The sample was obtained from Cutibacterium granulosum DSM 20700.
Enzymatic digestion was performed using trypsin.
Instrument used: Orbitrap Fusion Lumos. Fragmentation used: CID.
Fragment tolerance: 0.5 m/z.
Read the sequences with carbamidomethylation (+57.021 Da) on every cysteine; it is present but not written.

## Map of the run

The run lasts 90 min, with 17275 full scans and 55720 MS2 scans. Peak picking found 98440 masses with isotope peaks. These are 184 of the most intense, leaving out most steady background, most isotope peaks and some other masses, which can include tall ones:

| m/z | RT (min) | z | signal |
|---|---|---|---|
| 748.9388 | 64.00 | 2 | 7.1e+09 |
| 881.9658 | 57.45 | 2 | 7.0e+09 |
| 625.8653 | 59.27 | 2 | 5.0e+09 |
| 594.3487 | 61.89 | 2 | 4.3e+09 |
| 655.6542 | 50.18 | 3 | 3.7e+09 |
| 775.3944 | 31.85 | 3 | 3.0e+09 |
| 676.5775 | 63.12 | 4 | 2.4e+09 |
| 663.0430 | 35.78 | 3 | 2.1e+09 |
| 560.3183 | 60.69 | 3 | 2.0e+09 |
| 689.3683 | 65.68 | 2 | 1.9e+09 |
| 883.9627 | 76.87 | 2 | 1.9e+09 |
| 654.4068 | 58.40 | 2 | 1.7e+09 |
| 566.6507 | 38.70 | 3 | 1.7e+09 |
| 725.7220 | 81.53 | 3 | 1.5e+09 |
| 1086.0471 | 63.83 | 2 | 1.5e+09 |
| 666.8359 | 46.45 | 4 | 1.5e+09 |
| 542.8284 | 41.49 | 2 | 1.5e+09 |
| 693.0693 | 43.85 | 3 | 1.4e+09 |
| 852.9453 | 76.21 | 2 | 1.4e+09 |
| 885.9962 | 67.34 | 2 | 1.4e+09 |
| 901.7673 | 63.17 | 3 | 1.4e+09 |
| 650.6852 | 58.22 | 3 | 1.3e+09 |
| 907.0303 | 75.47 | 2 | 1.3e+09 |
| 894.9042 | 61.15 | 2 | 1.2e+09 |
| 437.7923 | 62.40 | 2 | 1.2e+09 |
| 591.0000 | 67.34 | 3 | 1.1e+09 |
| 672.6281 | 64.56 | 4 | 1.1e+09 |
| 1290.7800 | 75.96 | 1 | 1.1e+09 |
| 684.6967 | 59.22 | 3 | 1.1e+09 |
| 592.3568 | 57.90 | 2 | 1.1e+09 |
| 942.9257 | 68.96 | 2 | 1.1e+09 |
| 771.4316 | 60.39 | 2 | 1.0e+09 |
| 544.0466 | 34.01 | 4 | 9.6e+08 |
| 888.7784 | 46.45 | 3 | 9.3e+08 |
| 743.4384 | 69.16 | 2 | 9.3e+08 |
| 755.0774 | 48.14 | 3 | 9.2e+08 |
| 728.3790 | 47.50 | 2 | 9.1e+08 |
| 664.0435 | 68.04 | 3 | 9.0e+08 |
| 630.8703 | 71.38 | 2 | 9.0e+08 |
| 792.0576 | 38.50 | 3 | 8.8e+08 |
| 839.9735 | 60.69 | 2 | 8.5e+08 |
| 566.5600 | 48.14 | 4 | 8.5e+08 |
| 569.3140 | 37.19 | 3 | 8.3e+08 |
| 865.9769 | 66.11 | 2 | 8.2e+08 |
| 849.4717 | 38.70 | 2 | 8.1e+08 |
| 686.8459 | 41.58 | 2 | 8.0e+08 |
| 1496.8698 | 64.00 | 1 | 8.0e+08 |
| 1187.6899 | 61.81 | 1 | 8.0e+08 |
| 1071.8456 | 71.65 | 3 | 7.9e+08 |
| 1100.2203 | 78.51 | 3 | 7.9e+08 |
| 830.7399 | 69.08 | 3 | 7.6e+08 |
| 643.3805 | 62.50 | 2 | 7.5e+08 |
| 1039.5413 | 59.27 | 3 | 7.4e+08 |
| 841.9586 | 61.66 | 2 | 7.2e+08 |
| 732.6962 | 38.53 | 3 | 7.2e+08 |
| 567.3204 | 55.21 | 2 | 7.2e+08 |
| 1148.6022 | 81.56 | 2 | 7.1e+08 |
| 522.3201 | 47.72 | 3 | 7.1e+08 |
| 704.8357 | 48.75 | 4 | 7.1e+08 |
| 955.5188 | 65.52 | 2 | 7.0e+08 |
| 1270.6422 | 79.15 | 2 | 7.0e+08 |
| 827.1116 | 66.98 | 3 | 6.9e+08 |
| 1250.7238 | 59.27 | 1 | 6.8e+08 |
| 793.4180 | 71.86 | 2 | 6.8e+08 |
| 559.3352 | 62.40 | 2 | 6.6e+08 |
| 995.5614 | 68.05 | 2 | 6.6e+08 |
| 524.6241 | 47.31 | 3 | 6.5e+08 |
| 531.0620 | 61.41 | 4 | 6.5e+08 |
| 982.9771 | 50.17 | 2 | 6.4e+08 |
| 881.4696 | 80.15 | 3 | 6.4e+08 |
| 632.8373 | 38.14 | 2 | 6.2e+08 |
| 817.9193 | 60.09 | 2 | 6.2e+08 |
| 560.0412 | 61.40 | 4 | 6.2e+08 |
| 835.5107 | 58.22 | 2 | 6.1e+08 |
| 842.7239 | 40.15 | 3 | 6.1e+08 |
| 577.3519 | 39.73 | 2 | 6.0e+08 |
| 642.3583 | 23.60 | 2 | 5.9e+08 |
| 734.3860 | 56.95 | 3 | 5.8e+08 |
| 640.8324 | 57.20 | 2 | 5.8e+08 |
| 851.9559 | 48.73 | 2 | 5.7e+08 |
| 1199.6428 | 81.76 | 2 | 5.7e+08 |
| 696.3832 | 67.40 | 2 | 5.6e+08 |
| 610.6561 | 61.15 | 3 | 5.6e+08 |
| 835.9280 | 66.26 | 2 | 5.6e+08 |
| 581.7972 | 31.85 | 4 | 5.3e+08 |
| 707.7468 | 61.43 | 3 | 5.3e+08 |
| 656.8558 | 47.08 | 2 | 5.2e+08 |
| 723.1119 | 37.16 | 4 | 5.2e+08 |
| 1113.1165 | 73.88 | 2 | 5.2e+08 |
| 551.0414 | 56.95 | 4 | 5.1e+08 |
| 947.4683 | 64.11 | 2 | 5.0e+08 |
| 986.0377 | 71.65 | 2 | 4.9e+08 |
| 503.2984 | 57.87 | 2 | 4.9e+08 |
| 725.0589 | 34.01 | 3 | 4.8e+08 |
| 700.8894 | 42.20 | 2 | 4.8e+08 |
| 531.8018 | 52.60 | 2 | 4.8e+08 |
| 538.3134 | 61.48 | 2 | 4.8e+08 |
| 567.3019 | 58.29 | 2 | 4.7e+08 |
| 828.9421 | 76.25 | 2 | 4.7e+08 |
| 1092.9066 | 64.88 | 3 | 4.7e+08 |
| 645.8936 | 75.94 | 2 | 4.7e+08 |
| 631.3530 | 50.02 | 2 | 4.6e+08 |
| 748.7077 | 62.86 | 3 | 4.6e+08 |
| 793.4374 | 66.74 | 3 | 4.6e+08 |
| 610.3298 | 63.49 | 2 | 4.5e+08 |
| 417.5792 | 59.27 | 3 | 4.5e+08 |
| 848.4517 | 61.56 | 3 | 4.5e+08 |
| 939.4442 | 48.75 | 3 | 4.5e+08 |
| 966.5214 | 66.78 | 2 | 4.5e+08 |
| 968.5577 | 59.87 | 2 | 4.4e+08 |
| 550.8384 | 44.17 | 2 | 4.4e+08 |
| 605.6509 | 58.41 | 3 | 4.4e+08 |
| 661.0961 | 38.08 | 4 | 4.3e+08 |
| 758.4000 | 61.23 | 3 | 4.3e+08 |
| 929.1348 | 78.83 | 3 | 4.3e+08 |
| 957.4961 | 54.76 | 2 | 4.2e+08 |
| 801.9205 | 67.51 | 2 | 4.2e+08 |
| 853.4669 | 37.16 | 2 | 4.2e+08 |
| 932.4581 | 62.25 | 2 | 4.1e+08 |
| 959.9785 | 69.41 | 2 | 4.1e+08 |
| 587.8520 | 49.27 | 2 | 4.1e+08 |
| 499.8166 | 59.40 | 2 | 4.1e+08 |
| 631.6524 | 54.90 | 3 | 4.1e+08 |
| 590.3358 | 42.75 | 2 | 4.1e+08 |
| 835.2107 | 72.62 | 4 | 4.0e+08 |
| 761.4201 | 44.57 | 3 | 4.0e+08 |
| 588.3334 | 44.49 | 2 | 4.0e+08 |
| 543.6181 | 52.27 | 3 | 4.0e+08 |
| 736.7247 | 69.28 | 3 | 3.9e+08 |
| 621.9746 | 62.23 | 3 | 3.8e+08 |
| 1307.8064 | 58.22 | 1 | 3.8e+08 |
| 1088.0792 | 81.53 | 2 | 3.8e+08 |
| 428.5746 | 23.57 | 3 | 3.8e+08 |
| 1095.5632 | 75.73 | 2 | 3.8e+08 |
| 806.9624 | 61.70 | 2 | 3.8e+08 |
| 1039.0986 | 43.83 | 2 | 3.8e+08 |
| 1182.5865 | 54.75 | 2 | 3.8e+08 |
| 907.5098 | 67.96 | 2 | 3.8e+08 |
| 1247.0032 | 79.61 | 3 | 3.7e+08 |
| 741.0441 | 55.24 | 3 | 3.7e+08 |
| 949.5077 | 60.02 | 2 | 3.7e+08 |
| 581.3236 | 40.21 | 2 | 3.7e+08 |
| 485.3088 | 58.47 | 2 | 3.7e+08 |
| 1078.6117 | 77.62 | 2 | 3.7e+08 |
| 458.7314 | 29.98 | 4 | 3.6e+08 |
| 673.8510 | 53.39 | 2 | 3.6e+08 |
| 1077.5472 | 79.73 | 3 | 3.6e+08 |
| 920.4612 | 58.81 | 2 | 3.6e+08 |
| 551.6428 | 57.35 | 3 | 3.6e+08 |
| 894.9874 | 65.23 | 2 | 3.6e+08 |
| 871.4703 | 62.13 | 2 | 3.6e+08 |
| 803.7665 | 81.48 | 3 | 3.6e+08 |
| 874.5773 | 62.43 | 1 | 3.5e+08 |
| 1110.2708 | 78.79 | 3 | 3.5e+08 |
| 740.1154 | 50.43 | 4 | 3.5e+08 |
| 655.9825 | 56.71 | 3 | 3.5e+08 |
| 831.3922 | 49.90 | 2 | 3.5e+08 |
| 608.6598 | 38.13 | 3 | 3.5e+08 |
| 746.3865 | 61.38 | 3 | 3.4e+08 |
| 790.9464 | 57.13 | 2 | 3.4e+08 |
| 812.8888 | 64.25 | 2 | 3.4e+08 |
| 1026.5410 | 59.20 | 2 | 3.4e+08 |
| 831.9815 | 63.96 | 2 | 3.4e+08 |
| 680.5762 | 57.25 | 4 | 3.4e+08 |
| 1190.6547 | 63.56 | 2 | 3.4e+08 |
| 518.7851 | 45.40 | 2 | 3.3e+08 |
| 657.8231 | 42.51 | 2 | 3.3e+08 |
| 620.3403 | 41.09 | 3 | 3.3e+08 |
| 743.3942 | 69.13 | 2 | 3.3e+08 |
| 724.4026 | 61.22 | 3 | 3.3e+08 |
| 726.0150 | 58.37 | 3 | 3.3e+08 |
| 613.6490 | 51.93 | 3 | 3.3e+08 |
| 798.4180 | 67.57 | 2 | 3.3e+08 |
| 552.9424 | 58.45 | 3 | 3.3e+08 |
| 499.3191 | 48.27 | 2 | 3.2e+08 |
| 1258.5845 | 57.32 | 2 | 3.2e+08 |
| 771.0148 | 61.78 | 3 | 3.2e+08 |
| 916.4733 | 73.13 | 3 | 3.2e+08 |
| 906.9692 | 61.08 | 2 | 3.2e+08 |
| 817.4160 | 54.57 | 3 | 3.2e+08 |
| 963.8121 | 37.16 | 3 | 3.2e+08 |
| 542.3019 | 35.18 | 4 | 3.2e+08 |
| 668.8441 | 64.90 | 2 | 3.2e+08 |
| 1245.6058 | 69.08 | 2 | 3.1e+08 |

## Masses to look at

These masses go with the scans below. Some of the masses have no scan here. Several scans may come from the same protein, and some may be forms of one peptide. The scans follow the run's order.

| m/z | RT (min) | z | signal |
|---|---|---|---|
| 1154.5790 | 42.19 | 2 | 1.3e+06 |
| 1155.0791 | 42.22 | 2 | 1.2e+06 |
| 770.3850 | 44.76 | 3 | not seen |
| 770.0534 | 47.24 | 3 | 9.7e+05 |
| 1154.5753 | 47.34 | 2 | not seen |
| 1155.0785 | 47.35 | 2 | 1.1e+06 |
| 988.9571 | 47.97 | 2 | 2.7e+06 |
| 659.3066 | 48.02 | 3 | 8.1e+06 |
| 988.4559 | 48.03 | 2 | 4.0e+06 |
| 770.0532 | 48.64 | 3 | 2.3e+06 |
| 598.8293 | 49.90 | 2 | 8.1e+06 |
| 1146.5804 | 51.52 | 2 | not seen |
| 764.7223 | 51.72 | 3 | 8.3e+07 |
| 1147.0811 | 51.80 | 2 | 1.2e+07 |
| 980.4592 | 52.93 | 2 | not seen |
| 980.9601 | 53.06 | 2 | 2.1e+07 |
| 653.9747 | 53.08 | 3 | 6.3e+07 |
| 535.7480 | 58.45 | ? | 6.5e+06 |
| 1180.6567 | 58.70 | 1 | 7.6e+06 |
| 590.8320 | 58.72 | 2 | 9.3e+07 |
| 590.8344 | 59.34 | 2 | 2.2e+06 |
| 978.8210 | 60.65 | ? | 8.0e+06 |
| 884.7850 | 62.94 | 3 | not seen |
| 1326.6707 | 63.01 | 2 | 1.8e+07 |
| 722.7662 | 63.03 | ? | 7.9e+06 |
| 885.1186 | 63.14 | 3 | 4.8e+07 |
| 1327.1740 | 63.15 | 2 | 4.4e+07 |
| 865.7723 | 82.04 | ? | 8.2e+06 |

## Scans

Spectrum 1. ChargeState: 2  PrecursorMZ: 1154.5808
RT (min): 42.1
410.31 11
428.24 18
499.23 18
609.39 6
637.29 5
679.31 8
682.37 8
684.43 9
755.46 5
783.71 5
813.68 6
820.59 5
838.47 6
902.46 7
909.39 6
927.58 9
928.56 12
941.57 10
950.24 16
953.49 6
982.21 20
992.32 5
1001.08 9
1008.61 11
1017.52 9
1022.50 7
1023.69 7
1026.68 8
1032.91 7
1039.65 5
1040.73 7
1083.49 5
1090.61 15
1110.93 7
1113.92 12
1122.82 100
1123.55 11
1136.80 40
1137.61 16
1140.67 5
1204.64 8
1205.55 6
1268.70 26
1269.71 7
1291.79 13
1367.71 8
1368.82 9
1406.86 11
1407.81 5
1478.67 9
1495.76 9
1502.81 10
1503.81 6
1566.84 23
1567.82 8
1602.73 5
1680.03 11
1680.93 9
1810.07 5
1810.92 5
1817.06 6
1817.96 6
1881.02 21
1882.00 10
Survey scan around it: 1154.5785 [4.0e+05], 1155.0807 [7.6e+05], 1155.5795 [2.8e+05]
Peptide candidates:
- MLTPSVIAQVNHDM[Oxidation]AGQAPSPK: 99%
From: Transcription termination/antitermination protein NusG (nusG, U1EU03)
Peak annotations:
y4 428.24
y5 499.23
y7 684.43
y8 755.46
y9 902.46
y10 1017.52
y12 1268.70
y13 1367.71
y14 1495.76
y15 1566.84
y16 1680.03
y19++ 982.21
b8 813.68
b9 941.57
b10 1040.73
b12 1291.79
b13 1406.86
b17 1810.07
b18 1881.02
y4-H2O 410.31
y6-H2O 609.39
y14-NH3 1478.67
b10-NH3 1023.69
b11-H2O 1136.80
y12 isotope 1269.71
b13 isotope 1407.81
y15 isotope 1567.82
y16 isotope 1680.93
b17 isotope 1810.92
b18 isotope 1882.00

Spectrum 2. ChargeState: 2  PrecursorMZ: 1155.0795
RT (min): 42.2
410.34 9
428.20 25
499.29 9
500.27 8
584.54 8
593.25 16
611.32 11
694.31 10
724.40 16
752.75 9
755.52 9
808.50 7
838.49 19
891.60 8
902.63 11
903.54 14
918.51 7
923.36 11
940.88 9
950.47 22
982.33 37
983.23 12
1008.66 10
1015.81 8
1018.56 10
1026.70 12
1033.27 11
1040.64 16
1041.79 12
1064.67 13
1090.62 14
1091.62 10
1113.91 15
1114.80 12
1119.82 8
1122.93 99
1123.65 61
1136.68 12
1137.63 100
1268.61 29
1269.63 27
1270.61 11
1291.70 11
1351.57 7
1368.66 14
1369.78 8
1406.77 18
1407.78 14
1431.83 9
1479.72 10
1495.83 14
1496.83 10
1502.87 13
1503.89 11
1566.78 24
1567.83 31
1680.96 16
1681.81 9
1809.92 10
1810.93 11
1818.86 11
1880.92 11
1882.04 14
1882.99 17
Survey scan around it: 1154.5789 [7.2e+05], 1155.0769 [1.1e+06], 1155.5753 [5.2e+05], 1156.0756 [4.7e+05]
Compared with scan 1, the neutral mass is about 1.00 Da heavier. Shared peaks include scan 1's b10, b12, b13, y4, y5 and y19++.
Peptide candidates:
- MLTPSVIAQVNHDM[Oxidation]AGQ[Deamidated]APSPK: 75%
- MLTPSVIAQVNHDM[Oxidation]AGQAPSPK at M+1: 10%
The 1 Da shift has two readings: isotope or deamidation.
From: Transcription termination/antitermination protein NusG (nusG, U1EU03)
Peak annotations (first sequence):
y4 428.20
y5 499.29
y9 903.54
y10 1018.56
y12 1269.63
y13 1368.66
y15 1567.83
y16 1680.96
y19++ 982.33
y20++ 1033.27
b10 1040.64
b12 1291.70
b13 1406.77
b17 1810.93
b18 1882.04
y4-H2O 410.34
y13-NH3 1351.57
y14-NH3 1479.72
b7-H2O 724.40
b11-H2O 1136.68
b11-NH3 1137.63
b6-H2O or y6-NH3 611.32
b10 isotope 1041.79
y12 isotope 1270.61
y13 isotope 1369.78
b13 isotope 1407.78
b18 isotope 1882.99

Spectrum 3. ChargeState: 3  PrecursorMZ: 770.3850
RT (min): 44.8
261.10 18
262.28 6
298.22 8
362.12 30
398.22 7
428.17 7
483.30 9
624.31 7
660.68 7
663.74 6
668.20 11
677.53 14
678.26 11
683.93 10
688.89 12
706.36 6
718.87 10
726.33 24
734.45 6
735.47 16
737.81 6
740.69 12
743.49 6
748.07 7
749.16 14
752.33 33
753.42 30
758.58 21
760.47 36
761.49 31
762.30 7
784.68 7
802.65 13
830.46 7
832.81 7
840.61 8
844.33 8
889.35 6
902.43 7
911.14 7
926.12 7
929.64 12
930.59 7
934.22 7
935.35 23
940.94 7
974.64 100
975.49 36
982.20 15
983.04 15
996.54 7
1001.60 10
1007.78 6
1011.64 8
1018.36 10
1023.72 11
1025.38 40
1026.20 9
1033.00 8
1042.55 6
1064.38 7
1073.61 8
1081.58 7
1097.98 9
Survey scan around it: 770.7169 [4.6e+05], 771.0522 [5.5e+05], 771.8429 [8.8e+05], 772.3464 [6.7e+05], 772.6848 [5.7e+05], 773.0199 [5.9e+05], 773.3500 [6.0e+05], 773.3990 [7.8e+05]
Peptide candidates:
- M[Oxidation]LTPSVIAQVN[Deamidated]HDMAGQAPSPK: 50%
- M[Oxidation]LTPSVIAQ[Deamidated]VNHDMAGQAPSPK: 35%
- M[Oxidation]LTPSVIAQVNHDMAGQ[Deamidated]APSPK: 5%
Positional isomers that this scan does not fully resolve.
From: Transcription termination/antitermination protein NusG (nusG, U1EU03)
Peak annotations (first sequence):
y4 428.17
y10 1001.60
y14++ 740.69
y18++ 926.12
y19++ 974.64
y20++ 1025.38
y20+++ 683.93
y21++ 1081.58
b2 261.10
b3 362.12
b7 758.58

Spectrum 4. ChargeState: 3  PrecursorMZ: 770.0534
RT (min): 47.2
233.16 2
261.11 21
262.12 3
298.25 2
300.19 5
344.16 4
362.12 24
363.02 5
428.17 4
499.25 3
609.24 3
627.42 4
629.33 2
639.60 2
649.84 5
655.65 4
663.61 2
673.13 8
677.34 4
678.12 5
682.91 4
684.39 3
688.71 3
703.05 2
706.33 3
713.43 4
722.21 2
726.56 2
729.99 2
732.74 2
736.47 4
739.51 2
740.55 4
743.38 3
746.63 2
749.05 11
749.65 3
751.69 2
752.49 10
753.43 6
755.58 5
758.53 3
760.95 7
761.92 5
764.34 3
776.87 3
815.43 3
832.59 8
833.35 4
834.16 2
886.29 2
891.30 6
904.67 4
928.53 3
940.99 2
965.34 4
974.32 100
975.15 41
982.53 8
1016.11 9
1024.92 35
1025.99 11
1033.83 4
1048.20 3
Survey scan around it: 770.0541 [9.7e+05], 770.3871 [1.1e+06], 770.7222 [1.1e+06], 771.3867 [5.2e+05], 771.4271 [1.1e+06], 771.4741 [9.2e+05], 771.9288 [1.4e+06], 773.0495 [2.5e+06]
The same neutral mass as scan 1, at another charge, but 5 min later. A modification may sit on another residue here, which would move the fragments between the two sites. Recurring here: scan 1's y4, y5 and y7.
Peptide candidates:
- M[Oxidation]LTPSVIAQVNHDMAGQAPSPK: 99%
From: Transcription termination/antitermination protein NusG (nusG, U1EU03)
Peak annotations:
y4 428.17
y5 499.25
y7 684.39
y9 886.29
y19++ 974.32
y20++ 1024.92
b2 261.11
b3 362.12
b7 758.53
b18++ 940.99
b3-H2O 344.16
a2 233.16
y16++ or b16-H2O++ 832.59
b3 isotope 363.02

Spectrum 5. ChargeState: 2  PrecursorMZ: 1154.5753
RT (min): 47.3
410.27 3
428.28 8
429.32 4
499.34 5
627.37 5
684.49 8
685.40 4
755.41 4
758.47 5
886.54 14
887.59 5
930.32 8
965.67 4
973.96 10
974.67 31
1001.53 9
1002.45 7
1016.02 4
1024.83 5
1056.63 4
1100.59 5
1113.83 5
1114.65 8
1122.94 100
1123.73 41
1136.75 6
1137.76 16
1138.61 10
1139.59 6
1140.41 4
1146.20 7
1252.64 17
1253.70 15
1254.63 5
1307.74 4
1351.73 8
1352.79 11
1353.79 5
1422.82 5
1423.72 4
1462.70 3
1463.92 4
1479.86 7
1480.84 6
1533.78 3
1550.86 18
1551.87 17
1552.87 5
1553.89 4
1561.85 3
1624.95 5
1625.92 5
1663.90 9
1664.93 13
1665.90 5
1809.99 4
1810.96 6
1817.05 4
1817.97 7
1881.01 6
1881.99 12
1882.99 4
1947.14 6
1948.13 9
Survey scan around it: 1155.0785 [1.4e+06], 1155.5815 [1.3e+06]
Same neutral mass as scan 4, in a different charge state and at about the same time. The peaks in common include scan 4's b7, y4, y5, y7, y9 and y19++.
Peptide candidates:
- M[Oxidation]LTPSVIAQVNHDMAGQAPSPK: 99%
From: Transcription termination/antitermination protein NusG (nusG, U1EU03)
Peak annotations:
y4 428.28
y5 499.34
y7 684.49
y8 755.41
y9 886.54
y10 1001.53
y11 1138.61
y12 1252.64
y13 1351.73
y14 1479.86
y15 1550.86
y16 1663.90
y19 1947.14
y19++ 973.96
b7 758.47
b10 1056.63
b12 1307.74
b13 1422.82
b15 1624.95
b17 1809.99
b18 1881.01
y4-H2O 410.27
y14-NH3 1462.70
y15-NH3 1533.78
b16-NH3 1664.93
y7 isotope 685.40
y9 isotope 887.59
y10 isotope 1002.45
y11 isotope 1139.59
y12 isotope 1253.70
b13 isotope 1423.72
y14 isotope 1480.84
y15 isotope 1551.87
b15 isotope 1625.92
b16-NH3 isotope 1665.90
b17 isotope 1810.96
y19 isotope 1948.13

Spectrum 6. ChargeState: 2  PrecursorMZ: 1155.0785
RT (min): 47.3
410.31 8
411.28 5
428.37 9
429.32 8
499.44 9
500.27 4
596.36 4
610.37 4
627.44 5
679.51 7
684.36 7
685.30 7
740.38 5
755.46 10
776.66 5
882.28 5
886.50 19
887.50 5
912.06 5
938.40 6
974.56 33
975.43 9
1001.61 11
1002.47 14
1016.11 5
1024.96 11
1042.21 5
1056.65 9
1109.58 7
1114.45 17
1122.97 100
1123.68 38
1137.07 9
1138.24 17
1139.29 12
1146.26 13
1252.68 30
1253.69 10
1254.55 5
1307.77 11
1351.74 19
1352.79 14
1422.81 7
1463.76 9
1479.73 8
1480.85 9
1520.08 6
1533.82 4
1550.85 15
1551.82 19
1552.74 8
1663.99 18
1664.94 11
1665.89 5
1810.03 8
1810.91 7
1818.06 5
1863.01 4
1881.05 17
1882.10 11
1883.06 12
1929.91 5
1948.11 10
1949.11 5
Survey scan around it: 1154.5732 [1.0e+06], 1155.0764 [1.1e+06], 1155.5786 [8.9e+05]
Peptide candidates:
- M[Oxidation]LTPSVIAQVNHDMAGQAPSPK at M+1: 95%
From: Transcription termination/antitermination protein NusG (nusG, U1EU03)
Peak annotations:
y4 428.37
y5 499.44
y7 684.36
y8 755.46
y9 886.50
y10 1001.61
y12 1252.68
y13 1351.74
y14 1479.73
y15 1550.85
y16 1663.99
y17++ 882.28
y20++ 1024.96
b10 1056.65
b12 1307.77
b13 1422.81
b17 1810.03
b18 1881.05
y4-H2O 410.31
y6-NH3 610.37
y15-NH3 1533.82
b18-H2O 1863.01
y9 isotope 887.50
y12 isotope 1253.69
y13 isotope 1352.79
y14 isotope 1480.85
y16 isotope 1664.94
b17 isotope 1810.91
b18 isotope 1882.10

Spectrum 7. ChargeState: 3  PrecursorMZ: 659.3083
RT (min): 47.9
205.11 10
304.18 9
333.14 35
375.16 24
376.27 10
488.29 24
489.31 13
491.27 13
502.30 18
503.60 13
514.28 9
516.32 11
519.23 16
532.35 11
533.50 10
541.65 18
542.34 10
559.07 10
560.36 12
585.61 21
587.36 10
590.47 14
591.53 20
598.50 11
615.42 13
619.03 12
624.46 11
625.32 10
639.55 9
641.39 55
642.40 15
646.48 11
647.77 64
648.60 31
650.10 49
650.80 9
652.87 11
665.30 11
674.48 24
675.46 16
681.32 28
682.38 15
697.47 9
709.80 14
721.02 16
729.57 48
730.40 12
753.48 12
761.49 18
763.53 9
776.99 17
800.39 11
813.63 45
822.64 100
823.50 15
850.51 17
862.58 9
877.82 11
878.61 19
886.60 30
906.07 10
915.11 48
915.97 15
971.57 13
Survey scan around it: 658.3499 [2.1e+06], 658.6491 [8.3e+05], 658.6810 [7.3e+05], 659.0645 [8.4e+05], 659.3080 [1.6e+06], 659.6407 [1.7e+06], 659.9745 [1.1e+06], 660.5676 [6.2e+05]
Peptide candidates:
- FGQWYVLHTYSGM[Oxidation]ENK: 99%
From: Transcription termination/antitermination protein NusG (nusG, U1EU03)
Peak annotations:
y6 681.32
y9++ 541.65
y10++ 598.50
y11++ 647.77
y12++ 729.57
y13++ 822.64
y14++ 886.60
y15++ 915.11
b2 205.11
b3 333.14
b8++ 516.32
b5-NH3 665.30
b4 or y4-H2O 519.23

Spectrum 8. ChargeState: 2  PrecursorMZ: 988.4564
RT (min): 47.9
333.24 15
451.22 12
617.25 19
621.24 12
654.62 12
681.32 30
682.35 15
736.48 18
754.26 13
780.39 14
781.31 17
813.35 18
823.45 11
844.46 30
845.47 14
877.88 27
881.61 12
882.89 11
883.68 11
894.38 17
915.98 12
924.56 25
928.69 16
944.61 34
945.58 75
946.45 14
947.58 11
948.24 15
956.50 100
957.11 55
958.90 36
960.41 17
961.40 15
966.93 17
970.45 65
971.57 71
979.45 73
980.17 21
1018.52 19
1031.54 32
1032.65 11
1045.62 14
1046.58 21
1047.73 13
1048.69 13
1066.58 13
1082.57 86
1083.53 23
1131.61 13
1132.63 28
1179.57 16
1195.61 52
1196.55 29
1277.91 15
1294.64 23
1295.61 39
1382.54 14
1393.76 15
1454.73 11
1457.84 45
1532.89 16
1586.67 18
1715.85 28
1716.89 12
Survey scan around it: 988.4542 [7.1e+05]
Peptide candidates:
- FGQWYVLHTYSGM[Oxidation]ENK: 99%
From: Transcription termination/antitermination protein NusG (nusG, U1EU03)
Peak annotations:
y6 681.32
y7 844.46
y8 945.58
y9 1082.57
y10 1195.61
y11 1294.64
y12 1457.84
b3 333.24
b5 682.35
b6 781.31
b7 894.38
b8 1031.54
b9 1132.63
b10 1295.61
b13 1586.67
b14 1715.85
precursor-H2O++ 979.45
y7 isotope 845.47
y8 isotope 946.45
b8 isotope 1032.65
y9 isotope 1083.53
y10 isotope 1196.55
b14 isotope 1716.89

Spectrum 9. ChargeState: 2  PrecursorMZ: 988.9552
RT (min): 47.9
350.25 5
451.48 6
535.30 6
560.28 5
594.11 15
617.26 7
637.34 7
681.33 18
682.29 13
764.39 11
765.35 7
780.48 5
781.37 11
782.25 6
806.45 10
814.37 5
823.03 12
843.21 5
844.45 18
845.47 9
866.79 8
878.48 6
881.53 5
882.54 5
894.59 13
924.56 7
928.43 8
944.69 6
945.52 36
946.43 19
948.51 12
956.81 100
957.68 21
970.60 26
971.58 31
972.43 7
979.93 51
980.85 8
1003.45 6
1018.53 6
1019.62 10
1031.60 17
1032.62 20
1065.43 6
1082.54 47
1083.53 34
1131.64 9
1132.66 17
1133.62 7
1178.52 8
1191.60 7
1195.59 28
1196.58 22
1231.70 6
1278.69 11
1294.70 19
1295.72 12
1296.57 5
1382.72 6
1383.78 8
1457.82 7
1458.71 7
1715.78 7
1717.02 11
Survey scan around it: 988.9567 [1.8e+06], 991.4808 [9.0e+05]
Peptide candidates:
- FGQWYVLHTYSGM[Oxidation]ENK at M+1: 99%
From: Transcription termination/antitermination protein NusG (nusG, U1EU03)
Peak annotations:
y6 681.33
y7 844.45
y8 945.52
y9 1082.54
y10 1195.59
y11 1294.70
y12 1457.82
b6 781.37
b7 894.59
b8 1031.60
b9 1132.66
b10 1295.72
b11 1382.72
b14 1715.78
y8-NH3 928.43
y9-NH3 1065.43
y10-NH3 1178.52
b6-NH3 764.39
b10-NH3 1278.69
precursor-H2O++ 979.93
b6-NH3 isotope 765.35
b6 isotope 782.25
y7 isotope 845.47
y8 isotope 946.43
y9 isotope 1083.53
b9 isotope 1133.62
y10 isotope 1196.58
b10 isotope 1296.57
y12 isotope 1458.71

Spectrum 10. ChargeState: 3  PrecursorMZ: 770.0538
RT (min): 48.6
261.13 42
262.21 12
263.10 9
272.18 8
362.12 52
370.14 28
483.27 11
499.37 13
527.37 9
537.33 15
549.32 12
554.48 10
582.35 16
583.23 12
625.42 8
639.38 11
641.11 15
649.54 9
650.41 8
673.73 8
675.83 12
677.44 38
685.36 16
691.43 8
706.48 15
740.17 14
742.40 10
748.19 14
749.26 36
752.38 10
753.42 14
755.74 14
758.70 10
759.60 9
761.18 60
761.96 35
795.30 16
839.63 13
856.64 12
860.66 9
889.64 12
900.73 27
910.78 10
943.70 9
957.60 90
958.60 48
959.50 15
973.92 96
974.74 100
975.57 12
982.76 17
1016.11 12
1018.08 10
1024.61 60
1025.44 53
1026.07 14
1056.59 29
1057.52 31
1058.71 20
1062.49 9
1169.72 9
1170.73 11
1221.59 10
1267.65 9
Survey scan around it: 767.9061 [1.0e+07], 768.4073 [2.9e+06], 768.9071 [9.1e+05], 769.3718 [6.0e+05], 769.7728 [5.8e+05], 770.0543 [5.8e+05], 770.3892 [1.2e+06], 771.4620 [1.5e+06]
Same precursor as scan 4. Recurring here: that scan's b2, b3, y5, y19++ and y20++.
Peptide candidates:
- M[Oxidation]LTPSVIAQVNHDMAGQAPSPK: 90%
From: Transcription termination/antitermination protein NusG (nusG, U1EU03)
Peak annotations:
y5 499.37
y19++ 973.92
y20++ 1024.61
b2 261.13
b3 362.12
b9 957.60
b10 1056.59
b11 1170.73
b9 isotope 958.60

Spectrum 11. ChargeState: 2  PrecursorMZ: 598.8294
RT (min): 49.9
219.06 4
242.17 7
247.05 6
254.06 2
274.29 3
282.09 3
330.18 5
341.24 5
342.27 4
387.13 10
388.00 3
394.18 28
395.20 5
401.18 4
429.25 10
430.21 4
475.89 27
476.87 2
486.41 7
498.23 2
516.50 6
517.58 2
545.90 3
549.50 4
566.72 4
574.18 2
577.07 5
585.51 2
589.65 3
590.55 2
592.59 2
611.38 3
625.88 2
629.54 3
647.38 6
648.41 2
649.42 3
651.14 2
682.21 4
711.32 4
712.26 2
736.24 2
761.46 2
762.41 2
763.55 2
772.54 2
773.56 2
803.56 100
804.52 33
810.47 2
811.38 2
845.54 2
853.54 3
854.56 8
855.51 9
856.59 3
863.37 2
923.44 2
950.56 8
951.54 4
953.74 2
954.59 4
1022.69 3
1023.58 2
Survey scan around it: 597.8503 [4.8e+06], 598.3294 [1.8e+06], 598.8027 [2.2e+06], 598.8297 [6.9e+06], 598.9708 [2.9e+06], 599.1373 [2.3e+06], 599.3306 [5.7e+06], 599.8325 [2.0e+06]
Peptide candidates:
- VFM[Oxidation]PGYVLVR: 99%
From: Transcription termination/antitermination protein NusG (nusG, U1EU03)
Peak annotations:
y2 274.29
y3 387.13
y4 486.41
y5 649.42
y7 803.56
y8 950.56
y8++ 475.89
b2 247.05
b3 394.18
b6 711.32
b7 810.47
b8 923.44
b9 1022.69
a2 219.06
y3 isotope 388.00
b3 isotope 395.20
b6 isotope 712.26
y7 isotope 804.52
y8 isotope 951.54
b9 isotope 1023.58

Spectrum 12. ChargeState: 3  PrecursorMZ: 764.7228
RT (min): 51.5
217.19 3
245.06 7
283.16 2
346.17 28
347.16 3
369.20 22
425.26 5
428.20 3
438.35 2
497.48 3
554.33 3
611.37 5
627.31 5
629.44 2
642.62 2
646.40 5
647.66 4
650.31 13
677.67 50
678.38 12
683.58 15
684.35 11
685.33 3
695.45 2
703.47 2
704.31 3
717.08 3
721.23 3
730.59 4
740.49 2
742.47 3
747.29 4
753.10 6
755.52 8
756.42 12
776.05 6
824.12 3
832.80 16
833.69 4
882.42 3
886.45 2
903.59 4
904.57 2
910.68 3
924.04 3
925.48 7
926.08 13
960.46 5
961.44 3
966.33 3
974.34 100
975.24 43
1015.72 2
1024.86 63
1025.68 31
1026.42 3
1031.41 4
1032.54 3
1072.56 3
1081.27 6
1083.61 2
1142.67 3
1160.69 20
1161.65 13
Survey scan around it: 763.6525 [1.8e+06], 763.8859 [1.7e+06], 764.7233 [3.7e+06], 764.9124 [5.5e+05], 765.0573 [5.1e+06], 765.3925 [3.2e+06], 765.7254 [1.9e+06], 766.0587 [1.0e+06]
Against scan 5, this peptide measures about 15.99 Da lighter. Recurring here: scan 5's y4, y7, y8, y9 and y19++. Shifted by that mass: that scan's b7 to 742.47.
Peptide candidates:
- MLTPSVIAQVNHDMAGQAPSPK: 99%
From: Transcription termination/antitermination protein NusG (nusG, U1EU03)
Peak annotations:
y4 428.20
y6 627.31
y7 684.35
y8 755.52
y9 886.45
y14++ 740.49
y15++ 776.05
y16++ 832.80
y18++ 925.48
y19++ 974.34
y20+++ 683.58
y21++ 1081.27
b2 245.06
b3 346.17
b6 629.44
b7 742.47
b12++ 646.40
b4-H2O 425.26
a2 217.19
y20-H2O+++ or y20-NH3+++ 677.67
b20++ or y20++ 1024.86
y7 isotope 685.33

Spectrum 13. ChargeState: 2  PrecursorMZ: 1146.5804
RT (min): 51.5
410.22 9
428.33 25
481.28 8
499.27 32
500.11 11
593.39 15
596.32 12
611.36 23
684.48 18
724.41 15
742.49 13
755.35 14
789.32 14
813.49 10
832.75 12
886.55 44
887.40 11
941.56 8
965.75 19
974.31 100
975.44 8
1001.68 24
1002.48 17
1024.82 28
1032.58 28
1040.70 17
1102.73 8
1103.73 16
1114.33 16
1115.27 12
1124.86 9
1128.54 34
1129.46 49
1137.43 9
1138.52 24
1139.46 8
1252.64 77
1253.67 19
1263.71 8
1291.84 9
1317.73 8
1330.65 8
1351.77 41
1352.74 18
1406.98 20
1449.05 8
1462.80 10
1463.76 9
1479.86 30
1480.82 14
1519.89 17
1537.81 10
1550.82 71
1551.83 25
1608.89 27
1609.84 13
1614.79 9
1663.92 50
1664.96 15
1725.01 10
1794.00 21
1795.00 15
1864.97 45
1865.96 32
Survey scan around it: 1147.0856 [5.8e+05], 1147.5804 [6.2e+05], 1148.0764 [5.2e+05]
Same neutral mass as scan 12, at another charge and at about the same time. Shared peaks include that scan's b7, y4, y7, y8, y9, y16++ and y19++.
Peptide candidates:
- MLTPSVIAQVNHDMAGQAPSPK: 99%
From: Transcription termination/antitermination protein NusG (nusG, U1EU03)
Peak annotations:
y4 428.33
y5 499.27
y7 684.48
y8 755.35
y9 886.55
y10 1001.68
y12 1252.64
y13 1351.77
y14 1479.86
y15 1550.82
y16 1663.92
y16++ 832.75
y19++ 974.31
y20++ 1024.82
b7 742.49
b8 813.49
b9 941.56
b10 1040.70
b12 1291.84
b14 1537.81
b15 1608.89
b17 1794.00
b18 1864.97
y5-H2O 481.28
y14-NH3 1462.80
b6-H2O 611.36
b7-H2O 724.41
b14-H2O 1519.89
a12 1263.71
y5 isotope 500.11
y9 isotope 887.40
y12 isotope 1253.67
y13 isotope 1352.74
y14-NH3 isotope 1463.76
y14 isotope 1480.82
y15 isotope 1551.83
b15 isotope 1609.84
y16 isotope 1664.96
b17 isotope 1795.00
b18 isotope 1865.96

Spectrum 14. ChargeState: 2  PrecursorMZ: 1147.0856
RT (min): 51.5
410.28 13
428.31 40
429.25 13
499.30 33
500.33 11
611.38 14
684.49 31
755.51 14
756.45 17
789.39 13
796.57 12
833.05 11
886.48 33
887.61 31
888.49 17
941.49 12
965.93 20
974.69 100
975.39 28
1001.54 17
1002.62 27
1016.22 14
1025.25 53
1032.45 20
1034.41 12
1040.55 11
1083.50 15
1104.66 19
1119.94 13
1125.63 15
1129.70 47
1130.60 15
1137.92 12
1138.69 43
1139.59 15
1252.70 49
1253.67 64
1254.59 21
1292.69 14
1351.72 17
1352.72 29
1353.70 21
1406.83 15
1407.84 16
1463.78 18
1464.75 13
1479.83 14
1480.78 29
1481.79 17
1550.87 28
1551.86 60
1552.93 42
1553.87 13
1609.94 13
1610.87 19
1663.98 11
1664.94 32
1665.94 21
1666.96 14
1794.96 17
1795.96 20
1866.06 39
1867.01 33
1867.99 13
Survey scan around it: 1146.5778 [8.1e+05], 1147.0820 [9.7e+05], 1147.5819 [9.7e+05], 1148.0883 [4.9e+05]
Relative to scan 12, the neutral mass is about 1.01 Da heavier. The peaks in common include that scan's y4, y7, y8, y9, y16++ and y19++.
Peptide candidates:
- MLTPSVIAQVN[Deamidated]HDMAGQAPSPK: 90%
From: Transcription termination/antitermination protein NusG (nusG, U1EU03)
Peak annotations:
y4 428.31
y5 499.30
y7 684.49
y8 755.51
y9 886.48
y10 1001.54
y12 1253.67
y13 1352.72
y14 1480.78
y15 1551.86
y16 1664.94
y16++ 833.05
y19++ 974.69
y20++ 1025.25
b9 941.49
b10 1040.55
b12 1292.69
b13 1407.84
b15 1609.94
b17 1794.96
b18 1866.06
y4-H2O 410.28
y14-NH3 1463.78
y20-H2O++ 1016.22
b6-H2O 611.38
b8-NH3 or b15-H2O++ 796.57
y4 isotope 429.25
y5 isotope 500.33
y12 isotope 1254.59
y13 isotope 1353.70
y14-NH3 isotope 1464.75
y14 isotope 1481.79
y15 isotope 1552.93
y16 isotope 1665.94
b17 isotope 1795.96
b18 isotope 1867.01

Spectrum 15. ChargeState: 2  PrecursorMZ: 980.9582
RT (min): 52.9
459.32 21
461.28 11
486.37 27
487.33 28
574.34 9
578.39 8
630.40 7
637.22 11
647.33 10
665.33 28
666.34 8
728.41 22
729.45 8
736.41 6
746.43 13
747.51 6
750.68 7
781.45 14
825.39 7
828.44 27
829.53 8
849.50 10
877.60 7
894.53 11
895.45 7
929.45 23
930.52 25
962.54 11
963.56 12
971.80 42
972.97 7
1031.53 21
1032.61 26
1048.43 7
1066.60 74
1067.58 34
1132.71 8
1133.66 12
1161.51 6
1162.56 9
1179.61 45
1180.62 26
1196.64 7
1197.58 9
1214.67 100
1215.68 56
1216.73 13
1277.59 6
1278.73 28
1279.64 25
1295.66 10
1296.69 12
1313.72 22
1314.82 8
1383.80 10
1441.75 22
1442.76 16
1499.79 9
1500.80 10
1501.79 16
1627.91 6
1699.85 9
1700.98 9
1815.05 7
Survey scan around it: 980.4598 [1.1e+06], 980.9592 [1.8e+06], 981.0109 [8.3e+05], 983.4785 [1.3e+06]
Peptide candidates:
- FGQWYVLHTYSGMENK at M+1: 99%
From: Transcription termination/antitermination protein NusG (nusG, U1EU03)
Peak annotations:
y5 578.39
y7 828.44
y8 929.45
y9 1066.60
y10 1179.61
y11 1278.73
y12 1441.75
y13 1627.91
b6 781.45
b7 894.53
b8 1031.53
b9 1132.71
b10 1295.66
b14 1699.85
y6-H2O 647.33
y9-H2O 1048.43
y10-H2O 1161.51
y10-NH3 1162.56
b7-NH3 877.60
b10-H2O 1277.59
y6 or b5-NH3 665.33
precursor-H2O++ 971.80
y7 isotope 829.53
b7 isotope 895.45
y9 isotope 1067.58
y10 isotope 1180.62
y11 isotope 1279.64
y12 isotope 1442.76
b14 isotope 1700.98

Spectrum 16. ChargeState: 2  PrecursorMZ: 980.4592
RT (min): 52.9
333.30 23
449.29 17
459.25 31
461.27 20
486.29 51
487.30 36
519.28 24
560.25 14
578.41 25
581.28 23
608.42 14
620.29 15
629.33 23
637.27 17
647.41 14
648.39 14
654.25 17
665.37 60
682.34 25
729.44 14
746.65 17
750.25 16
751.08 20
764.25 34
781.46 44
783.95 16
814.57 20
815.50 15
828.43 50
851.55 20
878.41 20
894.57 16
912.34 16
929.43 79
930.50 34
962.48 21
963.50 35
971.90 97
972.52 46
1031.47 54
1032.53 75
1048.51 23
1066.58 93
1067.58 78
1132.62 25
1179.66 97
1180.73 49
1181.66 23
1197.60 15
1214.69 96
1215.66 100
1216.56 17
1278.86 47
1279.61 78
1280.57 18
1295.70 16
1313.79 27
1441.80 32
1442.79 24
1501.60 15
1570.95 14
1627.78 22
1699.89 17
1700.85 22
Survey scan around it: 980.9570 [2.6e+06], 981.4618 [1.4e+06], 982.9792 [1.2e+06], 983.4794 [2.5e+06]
Relative to scan 8, the neutral mass is about 15.99 Da lighter. Shared peaks include scan 8's b3, b5, b6, b7, b8, b9 and b10. Moved by the same mass: scan 8's b14 to 1699.89, y6 to 665.37, y7 to 828.43, y8 to 929.43, y9 to 1066.58.
Peptide candidates:
- FGQWYVLHTYSGMENK: 99%
From: Transcription termination/antitermination protein NusG (nusG, U1EU03)
Peak annotations:
y5 578.41
y6 665.37
y7 828.43
y8 929.43
y9 1066.58
y10 1179.66
y11 1278.86
y12 1441.80
y13 1627.78
y13++ 814.57
y14++ 878.41
b3 333.30
b4 519.28
b5 682.34
b6 781.46
b7 894.57
b8 1031.47
b9 1132.62
b10 1295.70
b14 1699.89
y5-H2O 560.25
y6-H2O 647.41
y9-H2O 1048.51
y6-NH3 or b10++ 648.39
precursor-H2O++ 971.90
y8 isotope 930.50
y9 isotope 1067.58
y10 isotope 1180.73
y12 isotope 1442.79
b14 isotope 1700.85

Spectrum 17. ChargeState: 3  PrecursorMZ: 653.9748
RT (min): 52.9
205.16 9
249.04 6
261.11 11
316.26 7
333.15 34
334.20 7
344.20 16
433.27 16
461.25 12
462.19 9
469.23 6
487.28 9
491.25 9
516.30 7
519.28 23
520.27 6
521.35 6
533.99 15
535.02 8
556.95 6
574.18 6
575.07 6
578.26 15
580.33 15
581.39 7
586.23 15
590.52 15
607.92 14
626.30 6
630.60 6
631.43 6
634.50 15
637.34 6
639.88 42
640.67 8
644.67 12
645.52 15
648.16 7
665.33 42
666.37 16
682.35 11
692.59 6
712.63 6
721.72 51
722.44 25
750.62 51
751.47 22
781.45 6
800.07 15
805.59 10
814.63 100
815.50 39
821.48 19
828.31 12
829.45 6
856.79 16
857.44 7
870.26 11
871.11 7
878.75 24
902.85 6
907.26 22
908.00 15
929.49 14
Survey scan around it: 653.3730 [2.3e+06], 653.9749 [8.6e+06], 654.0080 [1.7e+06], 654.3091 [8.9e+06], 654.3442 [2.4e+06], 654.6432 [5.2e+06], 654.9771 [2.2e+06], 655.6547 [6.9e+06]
Same neutral mass as scan 16, at another charge and at about the same time. Shared peaks include that scan's b5, b6, y5, y6, y7, y8, y13++ and y14++.
Peptide candidates:
- FGQWYVLHTYSGMENK: 99%
From: Transcription termination/antitermination protein NusG (nusG, U1EU03)
Peak annotations:
y2 261.11
y4 521.35
y5 578.26
y6 665.33
y7 828.31
y8 929.49
y9++ 533.99
y10++ 590.52
y11++ 639.88
y12++ 721.72
y13++ 814.63
y14++ 878.75
y14+++ 586.23
b2 205.16
b3 333.15
b4 519.28
b5 682.35
b6 781.45
b8++ 516.30
a4 491.25
y15++ or b15++ 907.26
b4 isotope 520.27
y6 isotope 666.37
y7 isotope 829.45

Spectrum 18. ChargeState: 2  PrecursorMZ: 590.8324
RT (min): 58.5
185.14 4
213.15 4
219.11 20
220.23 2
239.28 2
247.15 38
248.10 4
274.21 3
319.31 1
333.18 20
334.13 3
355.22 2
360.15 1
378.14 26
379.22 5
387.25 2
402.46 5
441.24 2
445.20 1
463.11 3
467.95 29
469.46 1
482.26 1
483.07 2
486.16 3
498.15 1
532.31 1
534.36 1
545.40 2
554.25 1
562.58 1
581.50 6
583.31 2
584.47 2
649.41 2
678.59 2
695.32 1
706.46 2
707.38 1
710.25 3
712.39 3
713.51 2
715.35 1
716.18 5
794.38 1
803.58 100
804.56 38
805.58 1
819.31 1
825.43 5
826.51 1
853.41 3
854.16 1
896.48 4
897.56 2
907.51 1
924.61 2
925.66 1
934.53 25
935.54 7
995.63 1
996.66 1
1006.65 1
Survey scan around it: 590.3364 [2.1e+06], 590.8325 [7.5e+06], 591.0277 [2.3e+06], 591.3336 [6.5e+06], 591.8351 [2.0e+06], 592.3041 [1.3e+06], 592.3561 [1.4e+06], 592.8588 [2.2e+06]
Against scan 11, this peptide measures about 15.99 Da lighter. Shared peaks include that scan's b2, y2 and y7. Moved by the same mass, divided by the ion's charge: scan 11's b3 to 378.14, y8 to 934.53, y8++ to 467.95.
Peptide candidates:
- VFMPGYVLVR: 99%
From: Transcription termination/antitermination protein NusG (nusG, U1EU03)
Peak annotations:
y2 274.21
y6 706.46
y7 803.58
y7++ 402.46
y8 934.53
y8++ 467.95
b2 247.15
b3 378.14
a2 219.11
b3 isotope 379.22
y6 isotope 707.38
y7 isotope 804.56
y8 isotope 935.54

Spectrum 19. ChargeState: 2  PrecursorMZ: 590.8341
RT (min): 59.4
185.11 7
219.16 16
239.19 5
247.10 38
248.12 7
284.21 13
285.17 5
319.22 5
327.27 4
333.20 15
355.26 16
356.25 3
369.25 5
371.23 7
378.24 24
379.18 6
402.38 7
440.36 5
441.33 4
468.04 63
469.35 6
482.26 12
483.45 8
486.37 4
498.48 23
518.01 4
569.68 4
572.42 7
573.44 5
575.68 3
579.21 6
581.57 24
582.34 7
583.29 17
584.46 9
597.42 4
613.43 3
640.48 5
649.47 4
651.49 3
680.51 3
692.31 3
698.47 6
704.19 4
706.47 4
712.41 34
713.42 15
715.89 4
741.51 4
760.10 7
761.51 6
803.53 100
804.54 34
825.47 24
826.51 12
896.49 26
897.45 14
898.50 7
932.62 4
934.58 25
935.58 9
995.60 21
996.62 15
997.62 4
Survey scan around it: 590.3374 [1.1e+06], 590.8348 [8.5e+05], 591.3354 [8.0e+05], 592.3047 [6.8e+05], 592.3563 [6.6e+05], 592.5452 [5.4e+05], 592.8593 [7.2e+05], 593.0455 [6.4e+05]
Peptide candidates:
- LAVALETYATK at M+1: 90%
- VFMPGYVLVR: 5%
The fragments do not clearly separate these candidates.
From: Methylmalonyl-CoA carboxyltransferase (H641_04588, U1EZ43)
Peak annotations (first sequence):
y3 319.22
y4 482.26
y5 583.29
y6 712.41
y7 825.47
y8 896.49
y9 995.60
y9++ 498.48
b2 185.11
b3 284.21
b4 355.26
b6 597.42
b7 698.47
b9 932.62
b7-H2O 680.51
a4 327.27
precursor-H2O++ 581.57
b4 isotope 356.25
y5 isotope 584.46
y6 isotope 713.42
y7 isotope 826.51
y8 isotope 897.45
y9 isotope 996.62

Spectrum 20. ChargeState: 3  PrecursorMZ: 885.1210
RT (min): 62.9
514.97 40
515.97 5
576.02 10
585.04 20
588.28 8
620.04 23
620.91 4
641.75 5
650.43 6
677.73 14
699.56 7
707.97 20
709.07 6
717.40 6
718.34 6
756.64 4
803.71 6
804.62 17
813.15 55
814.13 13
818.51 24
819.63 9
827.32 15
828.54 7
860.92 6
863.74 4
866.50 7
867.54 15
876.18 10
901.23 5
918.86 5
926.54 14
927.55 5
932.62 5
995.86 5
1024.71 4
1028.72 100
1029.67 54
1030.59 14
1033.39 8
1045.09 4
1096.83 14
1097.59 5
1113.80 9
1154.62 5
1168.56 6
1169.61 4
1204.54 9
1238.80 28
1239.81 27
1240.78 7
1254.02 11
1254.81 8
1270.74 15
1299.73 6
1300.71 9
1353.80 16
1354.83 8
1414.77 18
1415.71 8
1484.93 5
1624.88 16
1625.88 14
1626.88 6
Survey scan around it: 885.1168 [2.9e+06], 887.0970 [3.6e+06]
Peptide candidates:
- HTPSVTGFVGNAMDPIPLTQDEVVK at M+1: 98%
From: Transcription termination/antitermination protein NusG (nusG, U1EU03)
Peak annotations:
y6 717.40
y7 818.51
y9 1028.72
y9++ 514.97
y11 1238.80
y11++ 620.04
y12 1353.80
y12++ 677.73
y13 1484.93
b9 926.54
b12 1168.56
b12++ 585.04
b13 1299.73
b13++ 650.43
b14 1414.77
b14++ 707.97
b15++ 756.64
b16 1624.88
b16++ 813.15
b22++ 1154.62
b23++ 1204.54
b24++ 1254.02
b12-H2O++ 576.02
y7 isotope 819.63
b9 isotope 927.55
y9 isotope 1029.67
b12 isotope 1169.61
y11 isotope 1239.81
y12 isotope 1354.83
b14 isotope 1415.71
b16 isotope 1625.88

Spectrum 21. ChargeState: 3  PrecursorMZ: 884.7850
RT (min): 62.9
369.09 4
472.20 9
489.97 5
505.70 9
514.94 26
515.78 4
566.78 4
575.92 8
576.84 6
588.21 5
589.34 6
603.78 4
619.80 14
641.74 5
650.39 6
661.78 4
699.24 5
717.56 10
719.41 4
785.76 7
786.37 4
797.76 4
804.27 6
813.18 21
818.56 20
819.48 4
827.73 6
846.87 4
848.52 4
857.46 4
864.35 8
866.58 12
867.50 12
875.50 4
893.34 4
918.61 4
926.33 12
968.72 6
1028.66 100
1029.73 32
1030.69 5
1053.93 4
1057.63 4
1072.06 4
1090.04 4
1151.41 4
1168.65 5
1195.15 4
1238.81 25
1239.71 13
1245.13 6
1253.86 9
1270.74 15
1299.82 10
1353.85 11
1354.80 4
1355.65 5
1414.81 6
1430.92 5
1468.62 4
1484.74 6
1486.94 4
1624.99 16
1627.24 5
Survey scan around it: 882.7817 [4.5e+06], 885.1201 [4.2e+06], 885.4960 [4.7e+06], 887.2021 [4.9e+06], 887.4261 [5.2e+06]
Peptide candidates:
- HTPSVTGFVGNAMDPIPLTQDEVVK: 90%
From: Transcription termination/antitermination protein NusG (nusG, U1EU03)
Peak annotations:
y5 589.34
y6 717.56
y7 818.56
y9 1028.66
y9++ 514.94
y11 1238.81
y11++ 619.80
y12 1353.85
y13 1484.74
y16++ 864.35
b9 926.33
b12 1168.65
b13 1299.82
b13++ 650.39
b14 1414.81
b16 1624.99
b16++ 813.18
b19++ 968.72
b24++ 1253.86
y7 isotope 819.48
y9 isotope 1029.73
y11 isotope 1239.71
y12 isotope 1354.80

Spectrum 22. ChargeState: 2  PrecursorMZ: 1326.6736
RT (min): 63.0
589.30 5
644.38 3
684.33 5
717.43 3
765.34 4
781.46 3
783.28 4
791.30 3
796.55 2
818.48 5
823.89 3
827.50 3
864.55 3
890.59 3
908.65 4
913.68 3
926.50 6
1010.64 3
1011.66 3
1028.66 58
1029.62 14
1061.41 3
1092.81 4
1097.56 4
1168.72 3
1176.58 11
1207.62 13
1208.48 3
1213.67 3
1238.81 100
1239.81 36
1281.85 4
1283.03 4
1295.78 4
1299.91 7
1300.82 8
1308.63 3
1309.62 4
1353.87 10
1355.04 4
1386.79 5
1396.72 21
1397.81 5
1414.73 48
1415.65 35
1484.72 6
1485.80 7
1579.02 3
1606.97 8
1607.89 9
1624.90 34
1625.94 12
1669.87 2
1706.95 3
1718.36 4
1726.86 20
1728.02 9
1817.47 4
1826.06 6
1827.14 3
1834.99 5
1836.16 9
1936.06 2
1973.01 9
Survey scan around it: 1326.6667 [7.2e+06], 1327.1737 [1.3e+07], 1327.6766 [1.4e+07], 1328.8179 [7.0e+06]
The same neutral mass as scan 21, in a different charge state and at about the same time. Shared peaks include scan 21's b16, y5, y6, y7, y9, y11, y12 and y13.
Peptide candidates:
- HTPSVTGFVGNAMDPIPLTQDEVVK: 99%
From: Transcription termination/antitermination protein NusG (nusG, U1EU03)
Peak annotations:
y5 589.30
y6 717.43
y7 818.48
y9 1028.66
y11 1238.81
y12 1353.87
y13 1484.72
y15 1669.87
y16 1726.86
y17 1826.06
y18 1973.01
y23++ 1207.62
b8 827.50
b9 926.50
b11 1097.56
b12 1168.72
b14 1414.73
b16 1624.90
b18 1834.99
b19 1936.06
y9-H2O 1010.64
y9-NH3 1011.66
b9-H2O 908.65
b13-H2O 1281.85
b14-H2O 1396.72
b16-H2O 1606.97
a14 1386.79
y9 isotope 1029.62
y11 isotope 1239.81
b13-H2O isotope 1283.03
y12 isotope 1355.04
b14 isotope 1415.65
y13 isotope 1485.80
b16 isotope 1625.94
y16 isotope 1728.02
y17 isotope 1827.14

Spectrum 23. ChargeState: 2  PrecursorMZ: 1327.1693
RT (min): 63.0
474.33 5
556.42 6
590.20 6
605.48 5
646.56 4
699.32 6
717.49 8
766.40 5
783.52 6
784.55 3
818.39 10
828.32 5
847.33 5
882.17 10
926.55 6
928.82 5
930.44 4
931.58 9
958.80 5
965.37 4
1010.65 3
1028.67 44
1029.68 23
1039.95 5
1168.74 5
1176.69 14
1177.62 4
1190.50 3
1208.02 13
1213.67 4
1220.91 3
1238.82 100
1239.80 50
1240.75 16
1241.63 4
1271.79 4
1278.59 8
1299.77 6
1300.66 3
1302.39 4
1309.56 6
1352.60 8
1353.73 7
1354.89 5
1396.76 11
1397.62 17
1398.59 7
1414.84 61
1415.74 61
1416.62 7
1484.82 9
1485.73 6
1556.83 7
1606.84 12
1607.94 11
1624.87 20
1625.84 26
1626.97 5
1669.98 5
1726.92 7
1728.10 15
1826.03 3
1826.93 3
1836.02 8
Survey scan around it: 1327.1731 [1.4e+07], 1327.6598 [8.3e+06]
Peptide candidates:
- HTPSVTGFVGNAMDPIPLTQDEVVK at M+1: 75%
- HTPSVTGFVGN[Deamidated]AMDPIPLTQDEVVK: 20%
The 1 Da shift has two readings: isotope or deamidation.
From: Transcription termination/antitermination protein NusG (nusG, U1EU03)
Peak annotations (first sequence):
y4 474.33
y6 717.49
y7 818.39
y8 931.58
y9 1028.67
y11 1238.82
y13 1484.82
y15 1669.98
y16 1726.92
y17 1826.03
y23++ 1208.02
b9 926.55
b12 1168.74
b13 1299.77
b14 1414.84
b16 1624.87
y9-H2O 1010.65
y11-H2O 1220.91
b6-H2O 605.48
b14-H2O 1396.76
b14-NH3 1397.62
b16-H2O 1606.84
a13 1271.79
y9 isotope 1029.68
y11 isotope 1239.80
b13 isotope 1300.66
b14-NH3 isotope 1398.59
b14 isotope 1415.74
y13 isotope 1485.73
b16-H2O isotope 1607.94
y17 isotope 1826.93

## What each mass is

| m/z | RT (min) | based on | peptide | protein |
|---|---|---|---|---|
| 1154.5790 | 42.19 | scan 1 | MLTPSVIAQVNHDM[Oxidation]AGQAPSPK | nusG |
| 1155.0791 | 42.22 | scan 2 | MLTPSVIAQVNHDM[Oxidation]AGQ[Deamidated]APSPK (uncertain) | nusG |
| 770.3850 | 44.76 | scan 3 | M[Oxidation]LTPSVIAQVN[Deamidated]HDMAGQAPSPK (site uncertain) | nusG |
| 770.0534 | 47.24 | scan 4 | M[Oxidation]LTPSVIAQVNHDMAGQAPSPK | nusG |
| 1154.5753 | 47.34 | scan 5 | M[Oxidation]LTPSVIAQVNHDMAGQAPSPK | nusG |
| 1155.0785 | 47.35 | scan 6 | M[Oxidation]LTPSVIAQVNHDMAGQAPSPK at M+1 | nusG |
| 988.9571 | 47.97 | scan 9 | FGQWYVLHTYSGM[Oxidation]ENK at M+1 | nusG |
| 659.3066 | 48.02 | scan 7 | FGQWYVLHTYSGM[Oxidation]ENK | nusG |
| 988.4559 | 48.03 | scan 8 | FGQWYVLHTYSGM[Oxidation]ENK | nusG |
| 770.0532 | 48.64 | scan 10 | M[Oxidation]LTPSVIAQVNHDMAGQAPSPK | nusG |
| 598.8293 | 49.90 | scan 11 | VFM[Oxidation]PGYVLVR | nusG |
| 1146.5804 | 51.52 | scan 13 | MLTPSVIAQVNHDMAGQAPSPK | nusG |
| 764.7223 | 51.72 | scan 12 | MLTPSVIAQVNHDMAGQAPSPK | nusG |
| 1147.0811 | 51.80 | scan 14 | MLTPSVIAQVN[Deamidated]HDMAGQAPSPK | nusG |
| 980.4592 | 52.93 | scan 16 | FGQWYVLHTYSGMENK | nusG |
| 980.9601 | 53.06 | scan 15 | FGQWYVLHTYSGMENK at M+1 | nusG |
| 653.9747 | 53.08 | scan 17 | FGQWYVLHTYSGMENK | nusG |
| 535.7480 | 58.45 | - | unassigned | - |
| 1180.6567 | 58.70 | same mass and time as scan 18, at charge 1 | VFMPGYVLVR | nusG |
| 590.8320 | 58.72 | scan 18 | VFMPGYVLVR | nusG |
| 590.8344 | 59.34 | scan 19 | LAVALETYATK at M+1 | Methylmalonyl-CoA carboxyltransferase (U1EZ43) |
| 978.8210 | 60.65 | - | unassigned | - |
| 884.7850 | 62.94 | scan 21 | HTPSVTGFVGNAMDPIPLTQDEVVK | nusG |
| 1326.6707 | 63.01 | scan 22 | HTPSVTGFVGNAMDPIPLTQDEVVK | nusG |
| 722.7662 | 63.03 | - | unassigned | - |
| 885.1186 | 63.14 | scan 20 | HTPSVTGFVGNAMDPIPLTQDEVVK at M+1 | nusG |
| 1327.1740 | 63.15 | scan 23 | HTPSVTGFVGNAMDPIPLTQDEVVK at M+1 (uncertain) | nusG |
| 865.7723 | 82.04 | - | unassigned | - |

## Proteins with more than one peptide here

- Scans 1, 2, 3, 4, 5, 6, 7, 8, 9, 10, 11, 12, 13, 14, 15, 16, 17, 18, 20, 21, 22 and 23: 4 peptides of Transcription termination/antitermination protein NusG (nusG, U1EU03). These scans cover residues 122-137, 179-188 and 201-247 of its 310 residues.